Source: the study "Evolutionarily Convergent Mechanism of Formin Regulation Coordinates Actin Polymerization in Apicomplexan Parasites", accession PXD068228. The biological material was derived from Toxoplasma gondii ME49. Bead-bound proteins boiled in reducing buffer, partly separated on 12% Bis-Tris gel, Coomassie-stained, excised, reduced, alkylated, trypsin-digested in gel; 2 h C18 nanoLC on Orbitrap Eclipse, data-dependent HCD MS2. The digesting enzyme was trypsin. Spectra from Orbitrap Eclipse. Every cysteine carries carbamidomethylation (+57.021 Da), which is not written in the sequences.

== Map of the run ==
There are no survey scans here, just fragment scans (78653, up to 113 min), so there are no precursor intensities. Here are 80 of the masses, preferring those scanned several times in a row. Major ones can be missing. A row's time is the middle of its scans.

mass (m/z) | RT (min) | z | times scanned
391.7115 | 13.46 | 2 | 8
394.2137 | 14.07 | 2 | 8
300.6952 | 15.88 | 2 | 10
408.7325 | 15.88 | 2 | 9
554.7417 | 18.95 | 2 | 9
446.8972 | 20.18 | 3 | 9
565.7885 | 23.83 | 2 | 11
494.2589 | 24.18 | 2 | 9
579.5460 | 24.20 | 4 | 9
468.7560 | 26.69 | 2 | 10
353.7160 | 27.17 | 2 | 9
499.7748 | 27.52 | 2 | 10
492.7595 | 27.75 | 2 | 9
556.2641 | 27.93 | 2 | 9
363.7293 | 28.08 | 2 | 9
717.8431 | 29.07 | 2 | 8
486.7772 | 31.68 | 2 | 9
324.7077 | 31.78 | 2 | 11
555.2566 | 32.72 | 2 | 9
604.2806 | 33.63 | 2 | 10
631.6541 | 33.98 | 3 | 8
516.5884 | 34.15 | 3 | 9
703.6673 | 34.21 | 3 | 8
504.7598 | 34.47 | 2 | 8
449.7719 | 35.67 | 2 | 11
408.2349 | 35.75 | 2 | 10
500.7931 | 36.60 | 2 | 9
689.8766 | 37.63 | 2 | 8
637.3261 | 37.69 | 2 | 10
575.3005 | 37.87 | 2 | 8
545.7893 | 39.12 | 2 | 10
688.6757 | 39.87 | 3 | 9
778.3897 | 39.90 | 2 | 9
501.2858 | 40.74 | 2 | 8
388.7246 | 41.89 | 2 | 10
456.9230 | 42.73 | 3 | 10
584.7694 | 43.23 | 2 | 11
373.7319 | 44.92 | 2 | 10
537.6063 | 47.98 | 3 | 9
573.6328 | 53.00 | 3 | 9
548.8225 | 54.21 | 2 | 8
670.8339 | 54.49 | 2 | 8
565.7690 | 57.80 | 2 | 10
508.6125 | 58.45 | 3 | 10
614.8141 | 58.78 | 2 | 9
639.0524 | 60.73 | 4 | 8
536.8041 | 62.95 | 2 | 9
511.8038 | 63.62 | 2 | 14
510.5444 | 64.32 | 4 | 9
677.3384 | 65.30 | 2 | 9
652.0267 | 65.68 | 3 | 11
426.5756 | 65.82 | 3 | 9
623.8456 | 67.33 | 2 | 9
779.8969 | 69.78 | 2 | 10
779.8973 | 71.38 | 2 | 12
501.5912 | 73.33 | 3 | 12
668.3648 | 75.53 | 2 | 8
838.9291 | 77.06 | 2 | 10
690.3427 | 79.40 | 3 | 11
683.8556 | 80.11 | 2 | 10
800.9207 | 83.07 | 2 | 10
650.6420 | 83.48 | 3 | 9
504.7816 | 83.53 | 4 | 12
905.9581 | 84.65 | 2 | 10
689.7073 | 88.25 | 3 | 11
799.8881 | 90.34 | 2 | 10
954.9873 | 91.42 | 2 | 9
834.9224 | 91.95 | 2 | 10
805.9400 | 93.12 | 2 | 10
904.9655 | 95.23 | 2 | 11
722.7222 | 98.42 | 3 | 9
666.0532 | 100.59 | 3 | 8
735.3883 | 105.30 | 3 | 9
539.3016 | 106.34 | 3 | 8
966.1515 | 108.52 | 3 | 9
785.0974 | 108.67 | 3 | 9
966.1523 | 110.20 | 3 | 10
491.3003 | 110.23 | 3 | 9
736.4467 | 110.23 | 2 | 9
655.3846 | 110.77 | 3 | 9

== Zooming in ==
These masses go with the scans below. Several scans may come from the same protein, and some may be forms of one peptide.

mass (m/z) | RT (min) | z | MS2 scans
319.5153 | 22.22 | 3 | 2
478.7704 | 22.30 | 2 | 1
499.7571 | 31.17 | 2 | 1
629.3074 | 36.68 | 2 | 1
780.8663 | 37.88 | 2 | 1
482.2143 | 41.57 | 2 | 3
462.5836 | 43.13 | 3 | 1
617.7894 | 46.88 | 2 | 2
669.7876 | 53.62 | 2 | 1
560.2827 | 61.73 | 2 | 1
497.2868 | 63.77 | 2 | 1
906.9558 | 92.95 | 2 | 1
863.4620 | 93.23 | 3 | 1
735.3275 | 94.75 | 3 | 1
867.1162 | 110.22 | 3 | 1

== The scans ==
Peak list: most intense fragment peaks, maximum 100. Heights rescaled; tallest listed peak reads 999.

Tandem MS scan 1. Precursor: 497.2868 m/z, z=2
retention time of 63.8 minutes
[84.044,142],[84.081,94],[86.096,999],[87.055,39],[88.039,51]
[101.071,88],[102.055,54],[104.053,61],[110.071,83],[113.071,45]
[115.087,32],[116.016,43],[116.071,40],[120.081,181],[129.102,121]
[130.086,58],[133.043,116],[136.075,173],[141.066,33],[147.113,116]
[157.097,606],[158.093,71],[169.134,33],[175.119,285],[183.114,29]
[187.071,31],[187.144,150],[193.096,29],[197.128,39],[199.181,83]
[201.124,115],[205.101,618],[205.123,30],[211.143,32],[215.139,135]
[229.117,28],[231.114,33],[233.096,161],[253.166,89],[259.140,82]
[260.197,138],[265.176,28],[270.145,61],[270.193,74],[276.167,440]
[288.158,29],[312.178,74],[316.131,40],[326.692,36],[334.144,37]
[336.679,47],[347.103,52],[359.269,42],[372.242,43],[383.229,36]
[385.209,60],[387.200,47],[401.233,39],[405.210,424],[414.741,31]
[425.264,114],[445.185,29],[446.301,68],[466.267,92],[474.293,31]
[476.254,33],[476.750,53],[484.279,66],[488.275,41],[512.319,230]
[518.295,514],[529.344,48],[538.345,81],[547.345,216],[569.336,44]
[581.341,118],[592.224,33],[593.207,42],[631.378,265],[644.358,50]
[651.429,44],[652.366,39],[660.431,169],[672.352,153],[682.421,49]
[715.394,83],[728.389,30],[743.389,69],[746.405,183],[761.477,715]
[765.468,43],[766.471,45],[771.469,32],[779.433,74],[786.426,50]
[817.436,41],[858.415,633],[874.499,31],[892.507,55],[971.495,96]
Assignments: 147.11 y1, 260.20 y2, 359.27 y3, 446.30 y4, 547.35 y5, 660.43 y6, 761.48 y7, 233.10 b2, 334.14 b3, 129.10 y1-H2O, 130.09 y1-NH3, 215.14 y4-NH3²⁺, 372.24 y7-H2O²⁺, 316.13 b3-H2O, 205.10 a2, 270.15 int. TSV-H2O, 288.16 int. TSV, 84.08 K-NH3 immonium, 86.10 L/I immonium, 104.05 M immonium
Plausible peptides:
- TMTLTSVLK [99%]
Protein: Dynein heavy chain, cytoplasmic (TGME49_294550, S8FCG7)

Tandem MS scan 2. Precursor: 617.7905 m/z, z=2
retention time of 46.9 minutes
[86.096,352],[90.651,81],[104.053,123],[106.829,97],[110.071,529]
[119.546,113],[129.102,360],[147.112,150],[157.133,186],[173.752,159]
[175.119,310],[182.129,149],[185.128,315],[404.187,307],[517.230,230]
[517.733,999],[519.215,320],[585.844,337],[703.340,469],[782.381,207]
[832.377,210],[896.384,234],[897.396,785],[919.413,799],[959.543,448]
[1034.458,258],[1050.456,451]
Assignments: 175.12 y1, 404.19 y4, 519.22 y5, 703.34 y7, 832.38 y8, 919.41 y9, 1050.46 y10, 185.13 b2, 157.13 a2, 86.10 L/I immonium, 104.05 M immonium
Plausible peptides:
- LAMSEALDGGDR [99%]
Protein: Dynein heavy chain, cytoplasmic (TGME49_294550, S8FCG7)

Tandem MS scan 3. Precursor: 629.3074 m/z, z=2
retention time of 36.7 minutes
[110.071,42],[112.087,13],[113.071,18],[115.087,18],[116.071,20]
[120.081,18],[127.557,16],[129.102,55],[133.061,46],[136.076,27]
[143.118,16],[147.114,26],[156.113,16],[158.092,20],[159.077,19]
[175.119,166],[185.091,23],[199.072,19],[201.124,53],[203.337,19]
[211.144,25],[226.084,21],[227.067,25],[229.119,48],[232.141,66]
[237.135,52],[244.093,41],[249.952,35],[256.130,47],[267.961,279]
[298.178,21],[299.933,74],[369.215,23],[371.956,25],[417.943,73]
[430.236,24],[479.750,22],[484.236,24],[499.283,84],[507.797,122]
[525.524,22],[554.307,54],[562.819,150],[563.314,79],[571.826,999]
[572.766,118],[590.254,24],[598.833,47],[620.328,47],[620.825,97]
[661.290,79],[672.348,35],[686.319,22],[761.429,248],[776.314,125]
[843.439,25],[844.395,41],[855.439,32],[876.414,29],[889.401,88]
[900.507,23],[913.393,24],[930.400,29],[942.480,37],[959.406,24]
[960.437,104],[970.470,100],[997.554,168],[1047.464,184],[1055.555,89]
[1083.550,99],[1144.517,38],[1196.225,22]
Assignments: 175.12 y1, 232.14 y2, 590.25 y5, 661.29 y6, 776.31 y7, 889.40 y8, 960.44 y9, 1047.46 y10, 1144.52 y11, 572.77 y11²⁺, 211.14 b2, 298.18 b3, 369.22 b4, 158.09 y1-NH3, 256.13 int. PSA, 112.09 R-NH3 immonium
Plausible peptides:
- LPSALDANEDGR [99%]
Protein: Dynein heavy chain, cytoplasmic (TGME49_294550, S8FCG7)

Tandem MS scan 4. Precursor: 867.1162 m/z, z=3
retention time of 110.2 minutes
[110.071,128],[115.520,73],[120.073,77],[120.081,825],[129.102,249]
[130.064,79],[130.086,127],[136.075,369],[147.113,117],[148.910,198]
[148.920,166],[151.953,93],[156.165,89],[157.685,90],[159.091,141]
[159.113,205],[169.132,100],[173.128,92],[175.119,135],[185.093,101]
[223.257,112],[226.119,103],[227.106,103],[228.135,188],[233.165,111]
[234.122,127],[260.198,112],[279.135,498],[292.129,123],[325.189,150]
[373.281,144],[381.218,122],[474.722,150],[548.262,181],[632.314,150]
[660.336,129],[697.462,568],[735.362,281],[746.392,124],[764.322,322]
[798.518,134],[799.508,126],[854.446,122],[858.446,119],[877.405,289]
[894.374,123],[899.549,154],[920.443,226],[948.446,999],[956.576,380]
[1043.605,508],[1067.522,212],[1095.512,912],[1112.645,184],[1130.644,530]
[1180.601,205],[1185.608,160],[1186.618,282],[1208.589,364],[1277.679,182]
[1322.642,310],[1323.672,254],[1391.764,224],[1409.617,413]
Assignments: 147.11 y1, 260.20 y2, 373.28 y3, 697.46 y6, 798.52 y7, 899.55 y8, 956.58 y9, 1043.61 y10, 1130.64 y11, 1391.76 y13, 764.32 b6, 877.41 b7, 948.45 b8, 474.72 b8²⁺, 1095.51 b9, 548.26 b9²⁺, 1208.59 b10, 1322.64 b11, 735.36 b12²⁺, 129.10 y1-H2O, 130.09 y1-NH3, 1112.65 y11-H2O, 920.44 a8, 1067.52 a9, 1180.60 a10, 226.12 int. PQ, 228.14 int. LN, 325.19 int. PQV, 120.08 F immonium
Plausible peptides:
- ERTDFDIAFLNFSSGTTPQVLLK [99%]
Protein: Dynein heavy chain, cytoplasmic (TGME49_294550, S8FCG7)

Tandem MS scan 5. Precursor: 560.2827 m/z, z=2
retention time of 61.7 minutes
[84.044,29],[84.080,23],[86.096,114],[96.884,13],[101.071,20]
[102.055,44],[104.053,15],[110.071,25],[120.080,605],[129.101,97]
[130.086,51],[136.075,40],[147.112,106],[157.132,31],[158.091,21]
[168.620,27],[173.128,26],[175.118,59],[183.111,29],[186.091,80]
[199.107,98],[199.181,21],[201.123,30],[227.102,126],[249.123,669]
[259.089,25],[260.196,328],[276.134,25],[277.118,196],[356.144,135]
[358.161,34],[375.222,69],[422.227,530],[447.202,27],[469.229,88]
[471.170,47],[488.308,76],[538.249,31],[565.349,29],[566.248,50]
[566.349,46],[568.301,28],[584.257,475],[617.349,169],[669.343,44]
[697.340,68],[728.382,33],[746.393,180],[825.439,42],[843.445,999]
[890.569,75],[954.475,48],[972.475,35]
Assignments: 147.11 y1, 260.20 y2, 375.22 y3, 488.31 y4, 617.35 y5, 746.39 y6, 843.45 y7, 422.23 y7²⁺, 277.12 b2, 129.10 y1-H2O, 130.09 y1-NH3, 728.38 y6-H2O, 825.44 y7-H2O, 954.48 y8-H2O, 249.12 a2, 199.11 int. EP-CO, 227.10 int. EP, 356.14 int. EPE, 358.16 int. ELD, 469.23 int. PEEL, 584.26 int. PEELD, 697.34 int. PEELDL, 84.04 E-H2O immonium, 84.08 K-NH3 immonium, 86.10 L/I immonium, 102.06 E immonium, 120.08 F immonium
Plausible peptides:
- FEPEELDLK [99%]
Protein: Dynein heavy chain, cytoplasmic (TGME49_294550, S8FCG7)

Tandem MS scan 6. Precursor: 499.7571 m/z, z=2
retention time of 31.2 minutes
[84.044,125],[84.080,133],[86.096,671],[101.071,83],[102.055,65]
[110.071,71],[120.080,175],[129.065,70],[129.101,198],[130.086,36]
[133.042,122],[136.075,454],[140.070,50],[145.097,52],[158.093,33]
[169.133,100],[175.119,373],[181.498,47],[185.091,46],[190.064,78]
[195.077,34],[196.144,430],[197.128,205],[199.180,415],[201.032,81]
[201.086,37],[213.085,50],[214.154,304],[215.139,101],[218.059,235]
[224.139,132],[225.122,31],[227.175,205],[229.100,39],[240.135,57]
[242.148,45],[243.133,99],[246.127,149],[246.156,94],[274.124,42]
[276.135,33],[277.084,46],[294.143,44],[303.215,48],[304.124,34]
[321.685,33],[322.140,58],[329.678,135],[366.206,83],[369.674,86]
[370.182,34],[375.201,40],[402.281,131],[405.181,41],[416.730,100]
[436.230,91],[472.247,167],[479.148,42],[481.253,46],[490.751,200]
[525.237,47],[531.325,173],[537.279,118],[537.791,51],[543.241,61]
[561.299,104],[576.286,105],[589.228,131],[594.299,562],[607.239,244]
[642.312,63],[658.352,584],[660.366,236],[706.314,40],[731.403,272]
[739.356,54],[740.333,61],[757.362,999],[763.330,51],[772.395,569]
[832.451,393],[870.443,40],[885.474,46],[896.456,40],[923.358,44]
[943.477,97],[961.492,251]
Assignments: 175.12 y1, 436.23 y3, 537.28 y4, 594.30 y5, 757.36 y6, 870.44 y7, 242.15 b2, 158.09 y1-NH3, 576.29 y5-H2O, 739.36 y6-H2O, 740.33 y6-NH3, 370.18 y6-H2O²⁺, 224.14 b2-H2O, 225.12 b2-NH3, 101.07 a1, 214.15 a2, 490.75 prec-H2O²⁺, 322.14 int. YGT, 84.04 Q-NH3 immonium, 86.10 L/I immonium, 120.08 F immonium, 136.08 Y immonium
Plausible peptides:
- QIYGTFNR [99%]
Protein: Dynein heavy chain, cytoplasmic (TGME49_294550, S8FCG7)
Probably co-isolated: LINPSVEAR, 2+, precursor 499.79. Ions: 227.18 b2, 246.16 y2, 375.20 y3, 561.30 y5, 658.35 y6, 772.40 y7, 885.47 y8

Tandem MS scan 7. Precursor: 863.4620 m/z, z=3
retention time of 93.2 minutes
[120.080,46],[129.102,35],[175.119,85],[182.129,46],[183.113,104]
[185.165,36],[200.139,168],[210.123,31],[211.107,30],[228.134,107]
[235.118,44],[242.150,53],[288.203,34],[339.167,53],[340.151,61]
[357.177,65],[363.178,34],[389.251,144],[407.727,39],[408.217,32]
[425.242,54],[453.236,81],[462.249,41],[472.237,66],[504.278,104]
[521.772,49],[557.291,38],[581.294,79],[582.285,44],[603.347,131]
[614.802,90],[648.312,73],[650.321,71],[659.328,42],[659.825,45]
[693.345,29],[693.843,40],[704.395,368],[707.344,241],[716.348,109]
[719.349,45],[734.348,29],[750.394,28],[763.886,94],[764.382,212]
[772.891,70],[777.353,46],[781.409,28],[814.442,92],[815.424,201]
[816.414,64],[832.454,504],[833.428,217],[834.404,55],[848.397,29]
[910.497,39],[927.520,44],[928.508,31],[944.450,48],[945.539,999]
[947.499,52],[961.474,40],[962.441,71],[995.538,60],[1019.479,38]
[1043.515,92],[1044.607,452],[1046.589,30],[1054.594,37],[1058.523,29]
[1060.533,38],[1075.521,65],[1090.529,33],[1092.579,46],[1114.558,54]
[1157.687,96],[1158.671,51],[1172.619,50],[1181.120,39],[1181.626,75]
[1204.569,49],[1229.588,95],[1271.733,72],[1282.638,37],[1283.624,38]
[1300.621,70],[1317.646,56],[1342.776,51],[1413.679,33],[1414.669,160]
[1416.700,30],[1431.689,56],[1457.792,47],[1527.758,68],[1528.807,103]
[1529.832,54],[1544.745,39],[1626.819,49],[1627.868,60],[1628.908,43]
Assignments: 175.12 y1, 288.20 y2, 389.25 y3, 504.28 y4, 603.35 y5, 704.40 y6, 832.45 y7, 945.54 y8, 1044.61 y9, 1157.69 y10, 1271.73 y11, 1342.78 y12, 1457.79 y13, 995.54 y18²⁺, 1181.12 y21²⁺, 228.13 b2, 357.18 b3, 961.47 b8, 1060.53 b9, 1317.65 b12, 659.33 b12²⁺, 1431.69 b13, 716.35 b13²⁺, 772.89 b14²⁺, 815.42 y7-NH3, 407.73 y7-H2O²⁺, 408.22 y7-NH3²⁺, 927.52 y8-H2O, 928.51 y8-NH3, 1172.62 y21-NH3²⁺, 210.12 b2-H2O, 211.11 b2-NH3, 339.17 b3-H2O, 340.15 b3-NH3, 453.24 b4-NH3, 581.29 b5-H2O, 582.29 b5-NH3, 944.45 b8-NH3, 472.24 b8-H2O²⁺, 1043.52 b9-NH3, 521.77 b9-H2O²⁺, 1114.56 b10-NH3, 557.29 b10-H2O²⁺, 1229.59 b11-NH3, 614.80 b11-H2O²⁺, 1300.62 b12-NH3, 650.32 b12-H2O²⁺, 1413.68 b13-H2O, 1414.67 b13-NH3, 707.34 b13-H2O²⁺, 1527.76 b14-NH3, 763.89 b14-H2O²⁺, 764.38 b14-NH3²⁺, 1626.82 b15-NH3, 200.14 a2, 235.12 int. PH, 242.15 int. IQ, 363.18 int. PHQ, 462.25 int. PHQV, 648.31 int. PHQVAD, 659.83 b12²⁺ iso1, 1181.63 y21²⁺ iso1
Plausible peptides:
- QVEIEPHQVADANLVIQTVDTLR [99%]
Protein: Dynein heavy chain, cytoplasmic (TGME49_294550, S8FCG7)

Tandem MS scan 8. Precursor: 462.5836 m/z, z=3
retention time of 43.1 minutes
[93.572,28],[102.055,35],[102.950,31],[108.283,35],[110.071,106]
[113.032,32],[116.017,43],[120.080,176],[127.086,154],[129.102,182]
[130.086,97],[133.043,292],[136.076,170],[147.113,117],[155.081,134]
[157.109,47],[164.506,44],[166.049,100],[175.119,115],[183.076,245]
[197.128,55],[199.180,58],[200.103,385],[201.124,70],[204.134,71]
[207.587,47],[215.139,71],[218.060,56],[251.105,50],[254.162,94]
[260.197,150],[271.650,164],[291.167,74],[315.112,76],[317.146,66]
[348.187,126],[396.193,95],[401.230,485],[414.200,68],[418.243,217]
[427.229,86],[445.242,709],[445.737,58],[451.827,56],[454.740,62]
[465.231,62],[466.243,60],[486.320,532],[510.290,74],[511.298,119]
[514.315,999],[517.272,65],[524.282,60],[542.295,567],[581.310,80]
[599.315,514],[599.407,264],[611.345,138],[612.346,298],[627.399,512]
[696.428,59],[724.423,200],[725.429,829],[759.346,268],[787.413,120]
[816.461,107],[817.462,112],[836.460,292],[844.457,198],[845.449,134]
Assignments: 147.11 y1, 204.13 y2, 291.17 y3, 348.19 y4, 445.24 y5, 542.30 y6, 271.65 y6²⁺, 599.32 y7, 759.35 y8, 254.16 b2, 401.23 b3, 514.32 b4, 627.40 b5, 844.46 b7, 129.10 y1-H2O, 130.09 y1-NH3, 427.23 y5-H2O, 524.28 y6-H2O, 581.31 y7-H2O, 486.32 a4, 599.41 a5, 816.46 a7, 127.09 int. GP-CO, 155.08 int. GP, 218.06 int. CG, 315.11 int. CGP, 120.08 F immonium, 133.04 C(cam) immonium, 817.46 a7 iso1
Plausible peptides:
- RPFILCGPPGSGK [99%]
Protein: Dynein heavy chain, cytoplasmic (TGME49_294550, S8FCG7)

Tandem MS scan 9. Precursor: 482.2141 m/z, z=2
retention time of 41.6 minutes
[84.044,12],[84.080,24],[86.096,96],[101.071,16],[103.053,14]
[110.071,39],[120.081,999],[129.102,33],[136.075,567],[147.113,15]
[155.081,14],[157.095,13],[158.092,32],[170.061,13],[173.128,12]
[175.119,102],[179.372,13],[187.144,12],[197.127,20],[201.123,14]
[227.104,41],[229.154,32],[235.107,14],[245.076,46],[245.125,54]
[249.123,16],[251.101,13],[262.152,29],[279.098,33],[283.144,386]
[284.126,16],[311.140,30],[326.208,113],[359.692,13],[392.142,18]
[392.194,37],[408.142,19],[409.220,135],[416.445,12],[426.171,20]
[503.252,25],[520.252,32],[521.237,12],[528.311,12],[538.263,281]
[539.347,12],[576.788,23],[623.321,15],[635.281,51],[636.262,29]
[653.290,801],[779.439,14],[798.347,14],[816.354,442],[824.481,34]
Assignments: 175.12 y1, 262.15 y2, 409.22 y3, 538.26 y4, 653.29 y5, 816.35 y6, 311.14 b2, 426.17 b3, 158.09 y1-NH3, 245.13 y2-NH3, 392.19 y3-NH3, 520.25 y4-H2O, 521.24 y4-NH3, 635.28 y5-H2O, 636.26 y5-NH3, 798.35 y6-H2O, 283.14 a2, 235.11 int. FS, 245.08 int. DE, 251.10 int. YD-CO, 279.10 int. YD, 408.14 int. YDE, 84.04 E-H2O immonium, 120.08 F immonium, 136.08 Y immonium
Plausible peptides:
- FYDEFSR [99%]
Protein: Dynein heavy chain, cytoplasmic (TGME49_294550, S8FCG7)

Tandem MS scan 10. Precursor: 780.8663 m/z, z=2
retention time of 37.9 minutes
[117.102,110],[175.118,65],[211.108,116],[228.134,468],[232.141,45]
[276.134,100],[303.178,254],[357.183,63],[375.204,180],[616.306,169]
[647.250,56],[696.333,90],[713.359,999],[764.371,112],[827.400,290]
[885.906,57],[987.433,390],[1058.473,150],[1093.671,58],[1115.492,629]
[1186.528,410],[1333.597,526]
Assignments: 175.12 y1, 232.14 y2, 303.18 y3, 616.31 y6, 713.36 y7, 357.18 y7²⁺, 827.40 y8, 987.43 y9, 1058.47 y10, 1115.49 y11, 1186.53 y12, 1333.60 y13, 228.13 b2, 375.20 b3, 696.33 y7-NH3, 211.11 b2-NH3, 276.13 int. QF
Plausible peptides:
- VQFAGACNPPTDAGR [99%]
Protein: Dynein heavy chain, cytoplasmic (TGME49_294550, S8FCG7)

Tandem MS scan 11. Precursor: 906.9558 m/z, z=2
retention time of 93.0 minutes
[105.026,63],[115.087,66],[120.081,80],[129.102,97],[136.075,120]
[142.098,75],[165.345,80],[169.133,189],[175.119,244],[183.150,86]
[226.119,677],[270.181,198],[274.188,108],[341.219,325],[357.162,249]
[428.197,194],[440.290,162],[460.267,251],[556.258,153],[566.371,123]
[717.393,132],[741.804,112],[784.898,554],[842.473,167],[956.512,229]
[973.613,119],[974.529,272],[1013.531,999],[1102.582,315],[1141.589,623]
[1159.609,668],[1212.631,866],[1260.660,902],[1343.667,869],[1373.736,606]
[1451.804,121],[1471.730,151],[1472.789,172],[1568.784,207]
Assignments: 175.12 y1, 274.19 y2, 460.27 y3, 842.47 y6, 956.51 y8, 1013.53 y9, 1141.59 y10, 1212.63 y11, 1343.67 y12, 1471.73 y13, 1568.78 y14, 784.90 y14²⁺, 226.12 int. PQ, 357.16 int. MPQ, 428.20 int. PQMA, 556.26 int. PQMAQ
Plausible peptides:
- LMPQMAQGGGPWVWVR [99%]
Protein: Dynein heavy chain, cytoplasmic (TGME49_294550, S8FCG7)

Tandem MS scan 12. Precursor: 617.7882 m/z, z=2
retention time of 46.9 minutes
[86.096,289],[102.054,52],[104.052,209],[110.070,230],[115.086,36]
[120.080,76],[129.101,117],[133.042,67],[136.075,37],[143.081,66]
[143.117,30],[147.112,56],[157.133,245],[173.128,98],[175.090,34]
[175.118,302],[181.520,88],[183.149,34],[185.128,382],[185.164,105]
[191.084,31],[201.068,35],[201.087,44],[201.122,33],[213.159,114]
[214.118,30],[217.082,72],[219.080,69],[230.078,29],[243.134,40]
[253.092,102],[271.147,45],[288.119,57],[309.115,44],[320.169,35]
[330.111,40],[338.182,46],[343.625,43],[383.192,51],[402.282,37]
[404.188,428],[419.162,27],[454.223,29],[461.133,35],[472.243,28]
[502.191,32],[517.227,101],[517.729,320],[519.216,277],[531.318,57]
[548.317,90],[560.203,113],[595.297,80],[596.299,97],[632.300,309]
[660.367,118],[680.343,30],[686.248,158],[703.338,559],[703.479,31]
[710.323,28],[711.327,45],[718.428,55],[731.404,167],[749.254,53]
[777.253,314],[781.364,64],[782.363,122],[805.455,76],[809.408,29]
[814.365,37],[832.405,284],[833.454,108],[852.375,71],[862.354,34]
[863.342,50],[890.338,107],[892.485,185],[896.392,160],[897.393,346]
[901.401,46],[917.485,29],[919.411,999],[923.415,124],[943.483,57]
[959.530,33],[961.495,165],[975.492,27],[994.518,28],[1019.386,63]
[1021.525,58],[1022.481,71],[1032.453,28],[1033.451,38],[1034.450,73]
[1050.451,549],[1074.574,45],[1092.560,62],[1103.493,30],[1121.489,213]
Same precursor as scan 2 and at about the same time. The peaks in common include that scan's b2, y1, y4, y5, y7, y9 and y10.
Assignments: 175.12 y1, 404.19 y4, 519.22 y5, 632.30 y6, 703.34 y7, 919.41 y9, 1050.45 y10, 1121.49 y11, 185.13 b2, 502.19 y5-NH3, 814.37 y8-H2O, 901.40 y9-H2O, 157.13 a2, 191.08 int. MS-CO, 201.07 int. MS-H2O, 201.09 int. EA, 217.08 int. SE, 219.08 int. MS, 230.08 int. DGG, 288.12 int. SEA, 419.16 int. AMSE, 86.10 L/I immonium, 102.05 E immonium, 104.05 M immonium
Plausible peptides:
- LAMSEALDGGDR [99%]
Protein: Dynein heavy chain, cytoplasmic (TGME49_294550, S8FCG7)
Probably co-isolated: SLHDADSFWR, 2+, precursor 617.29. Ions: 201.12 b2, 338.18 b3, 595.30 y4, 710.32 y5, 781.36 y6, 896.39 y7, 1033.45 y8

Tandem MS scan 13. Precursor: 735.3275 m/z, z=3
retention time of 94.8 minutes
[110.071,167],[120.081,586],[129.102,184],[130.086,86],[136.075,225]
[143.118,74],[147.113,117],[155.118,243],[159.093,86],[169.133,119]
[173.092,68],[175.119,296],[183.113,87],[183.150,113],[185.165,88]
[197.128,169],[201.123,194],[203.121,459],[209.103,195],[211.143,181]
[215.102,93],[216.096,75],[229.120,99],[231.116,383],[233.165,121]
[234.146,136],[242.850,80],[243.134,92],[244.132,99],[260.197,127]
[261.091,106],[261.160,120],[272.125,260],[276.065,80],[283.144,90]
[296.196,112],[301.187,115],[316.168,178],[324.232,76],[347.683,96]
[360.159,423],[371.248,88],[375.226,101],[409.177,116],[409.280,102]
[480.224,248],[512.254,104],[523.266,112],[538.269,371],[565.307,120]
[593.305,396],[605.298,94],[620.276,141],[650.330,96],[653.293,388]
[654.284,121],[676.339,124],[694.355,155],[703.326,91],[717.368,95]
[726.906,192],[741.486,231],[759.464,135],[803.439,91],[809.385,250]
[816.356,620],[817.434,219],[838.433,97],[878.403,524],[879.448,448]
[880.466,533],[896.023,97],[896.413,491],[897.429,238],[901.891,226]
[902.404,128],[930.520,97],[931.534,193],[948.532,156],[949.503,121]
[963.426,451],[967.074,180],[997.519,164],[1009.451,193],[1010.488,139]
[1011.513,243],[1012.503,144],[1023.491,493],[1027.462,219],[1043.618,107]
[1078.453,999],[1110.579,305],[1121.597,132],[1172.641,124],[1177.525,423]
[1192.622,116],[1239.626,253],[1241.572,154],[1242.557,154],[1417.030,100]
Compared with scan 9, this peptide measures about 1240.55 Da heavier. Shared peaks include scan 9's y1, y4, y5 and y6.
Assignments: 175.12 y1, 538.27 y4, 653.29 y5, 816.36 y6, 963.43 y7, 1078.45 y8, 1177.53 y9, 209.10 b2, 409.18 b4, 480.22 b5, 593.31 b6, 694.36 b7, 347.68 b7²⁺, 809.39 b8, 896.41 b9, 1027.46 b10, 1241.57 b12, 676.34 b7-H2O, 878.40 b9-H2O, 1009.45 b10-H2O, 272.13 int. AEA, 110.07 H immonium, 120.08 F immonium, 136.08 Y immonium
Plausible peptides:
- AHAEALTDSMVDFYDEFSR [99%]
Protein: Dynein heavy chain, cytoplasmic (TGME49_294550, S8FCG7)

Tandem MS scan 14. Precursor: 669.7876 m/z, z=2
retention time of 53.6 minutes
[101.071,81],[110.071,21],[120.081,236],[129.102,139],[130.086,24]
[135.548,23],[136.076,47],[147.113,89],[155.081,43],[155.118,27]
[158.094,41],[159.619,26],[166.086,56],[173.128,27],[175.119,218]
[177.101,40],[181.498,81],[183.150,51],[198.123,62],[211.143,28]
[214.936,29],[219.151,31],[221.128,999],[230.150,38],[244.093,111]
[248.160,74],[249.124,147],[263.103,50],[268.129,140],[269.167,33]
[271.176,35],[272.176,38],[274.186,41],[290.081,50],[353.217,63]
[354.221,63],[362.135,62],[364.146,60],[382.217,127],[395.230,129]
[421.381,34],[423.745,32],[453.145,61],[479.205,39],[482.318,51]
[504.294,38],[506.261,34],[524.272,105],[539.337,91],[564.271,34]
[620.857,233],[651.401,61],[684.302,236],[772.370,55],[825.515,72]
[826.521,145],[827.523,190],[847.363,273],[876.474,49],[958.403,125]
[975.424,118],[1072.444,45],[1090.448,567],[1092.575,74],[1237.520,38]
Assignments: 147.11 y1, 248.16 y2, 395.23 y3, 524.27 y4, 684.30 y5, 847.36 y6, 975.42 y7, 1090.45 y8, 1237.52 y9, 249.12 b2, 364.15 b3, 129.10 y1-H2O, 130.09 y1-NH3, 230.15 y2-H2O, 506.26 y4-H2O, 958.40 y7-NH3, 479.21 y7-H2O²⁺, 1072.44 y8-H2O, 221.13 a2, 244.09 int. DQ, 263.10 int. FD, 290.08 int. CE, 453.15 int. YCE, 101.07 Q immonium, 120.08 F immonium, 136.08 Y immonium
Plausible peptides:
- TFDQYCEFTK [99%]
Protein: Dynein heavy chain, cytoplasmic (TGME49_294550, S8FCG7)

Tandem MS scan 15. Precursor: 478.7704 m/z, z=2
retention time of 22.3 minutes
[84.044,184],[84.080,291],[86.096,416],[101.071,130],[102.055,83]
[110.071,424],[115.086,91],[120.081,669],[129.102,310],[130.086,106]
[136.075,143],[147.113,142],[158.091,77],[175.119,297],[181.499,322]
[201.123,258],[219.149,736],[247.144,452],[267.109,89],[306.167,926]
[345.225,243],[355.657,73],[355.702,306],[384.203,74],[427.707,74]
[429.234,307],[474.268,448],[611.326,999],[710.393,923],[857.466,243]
Assignments: 175.12 y1, 345.23 y3, 474.27 y4, 611.33 y5, 306.17 y5²⁺, 710.39 y6, 355.70 y6²⁺, 857.47 y7, 429.23 y7²⁺, 247.14 b2, 158.09 y1-NH3, 219.15 a2, 267.11 int. HE, 384.20 int. FVH, 84.04 E-H2O immonium, 86.10 L/I immonium, 102.06 E immonium, 110.07 H immonium, 120.08 F immonium
Plausible peptides:
- VFVHEGLR [99%]
Protein: Dynein heavy chain, cytoplasmic (TGME49_294550, S8FCG7)

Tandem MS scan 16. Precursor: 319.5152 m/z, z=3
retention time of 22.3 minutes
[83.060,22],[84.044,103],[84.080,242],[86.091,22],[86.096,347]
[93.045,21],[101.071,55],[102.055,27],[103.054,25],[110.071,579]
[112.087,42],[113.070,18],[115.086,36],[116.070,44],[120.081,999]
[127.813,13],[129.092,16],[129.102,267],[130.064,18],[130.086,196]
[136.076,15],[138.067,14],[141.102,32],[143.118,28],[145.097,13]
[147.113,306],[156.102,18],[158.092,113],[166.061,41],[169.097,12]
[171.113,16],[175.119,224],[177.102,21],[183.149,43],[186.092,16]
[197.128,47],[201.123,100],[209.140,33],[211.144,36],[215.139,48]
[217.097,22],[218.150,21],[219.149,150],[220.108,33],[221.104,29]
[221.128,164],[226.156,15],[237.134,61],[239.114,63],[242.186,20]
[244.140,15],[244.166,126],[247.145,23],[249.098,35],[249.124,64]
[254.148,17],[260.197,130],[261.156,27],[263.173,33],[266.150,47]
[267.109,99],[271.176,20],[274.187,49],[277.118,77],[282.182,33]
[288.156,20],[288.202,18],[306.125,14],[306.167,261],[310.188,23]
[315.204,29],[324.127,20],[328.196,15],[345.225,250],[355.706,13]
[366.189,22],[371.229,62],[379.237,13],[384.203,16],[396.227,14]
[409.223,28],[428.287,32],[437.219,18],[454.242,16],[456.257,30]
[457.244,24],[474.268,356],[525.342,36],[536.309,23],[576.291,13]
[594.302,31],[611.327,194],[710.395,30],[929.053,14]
The same neutral mass as scan 15, at another charge and at about the same time. The peaks in common include that scan's b2, y1, y3, y4, y5, y5²⁺ and y6.
Assignments: 175.12 y1, 288.20 y2, 345.23 y3, 474.27 y4, 611.33 y5, 306.17 y5²⁺, 710.40 y6, 247.15 b2, 158.09 y1-NH3, 271.18 y2-NH3, 456.26 y4-H2O, 457.24 y4-NH3, 594.30 b5-H2O, 219.15 a2, 143.12 int. GL-CO, 171.11 int. GL, 209.14 int. VH-CO, 237.13 int. VH, 239.11 int. HE-CO, 249.10 int. HE-H2O, 267.11 int. HE, 384.20 int. FVH, 84.04 E-H2O immonium, 86.10 L/I immonium, 102.06 E immonium, 110.07 H immonium, 112.09 R-NH3 immonium, 120.08 F immonium
Plausible peptides:
- VFVHEGLR [99%]
Protein: Dynein heavy chain, cytoplasmic (TGME49_294550, S8FCG7)

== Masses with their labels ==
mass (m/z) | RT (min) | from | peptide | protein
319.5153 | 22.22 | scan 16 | VFVHEGLR | Dynein heavy chain, cytoplasmic (S8FCG7)
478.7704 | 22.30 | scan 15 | VFVHEGLR | Dynein heavy chain, cytoplasmic (S8FCG7)
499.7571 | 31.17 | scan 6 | QIYGTFNR | Dynein heavy chain, cytoplasmic (S8FCG7)
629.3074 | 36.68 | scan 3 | LPSALDANEDGR | Dynein heavy chain, cytoplasmic (S8FCG7)
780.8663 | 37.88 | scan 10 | VQFAGACNPPTDAGR | Dynein heavy chain, cytoplasmic (S8FCG7)
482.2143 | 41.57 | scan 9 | FYDEFSR | Dynein heavy chain, cytoplasmic (S8FCG7)
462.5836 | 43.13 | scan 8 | RPFILCGPPGSGK | Dynein heavy chain, cytoplasmic (S8FCG7)
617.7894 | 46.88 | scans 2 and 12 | LAMSEALDGGDR | Dynein heavy chain, cytoplasmic (S8FCG7)
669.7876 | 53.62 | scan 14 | TFDQYCEFTK | Dynein heavy chain, cytoplasmic (S8FCG7)
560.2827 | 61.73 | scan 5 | FEPEELDLK | Dynein heavy chain, cytoplasmic (S8FCG7)
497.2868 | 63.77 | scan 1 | TMTLTSVLK | Dynein heavy chain, cytoplasmic (S8FCG7)
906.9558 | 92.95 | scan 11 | LMPQMAQGGGPWVWVR | Dynein heavy chain, cytoplasmic (S8FCG7)
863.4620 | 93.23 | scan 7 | QVEIEPHQVADANLVIQTVDTLR | Dynein heavy chain, cytoplasmic (S8FCG7)
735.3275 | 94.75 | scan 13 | AHAEALTDSMVDFYDEFSR | Dynein heavy chain, cytoplasmic (S8FCG7)
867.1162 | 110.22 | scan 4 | ERTDFDIAFLNFSSGTTPQVLLK | Dynein heavy chain, cytoplasmic (S8FCG7)

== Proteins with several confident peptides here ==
- Scans 1, 2, 3, 4, 5, 6, 7, 8, 9, 10, 11, 12, 13, 14, 15 and 16: 14 peptides of Dynein heavy chain, cytoplasmic (TGME49_294550, S8FCG7). These scans cover residues 2633-2644, 2669-2691, 2704-2758, 2811-2826, 2830-2844, 2870-2877, 2888-2906, 2928-2939, 2979-2987 and 2992-2999 of its 4974 residues.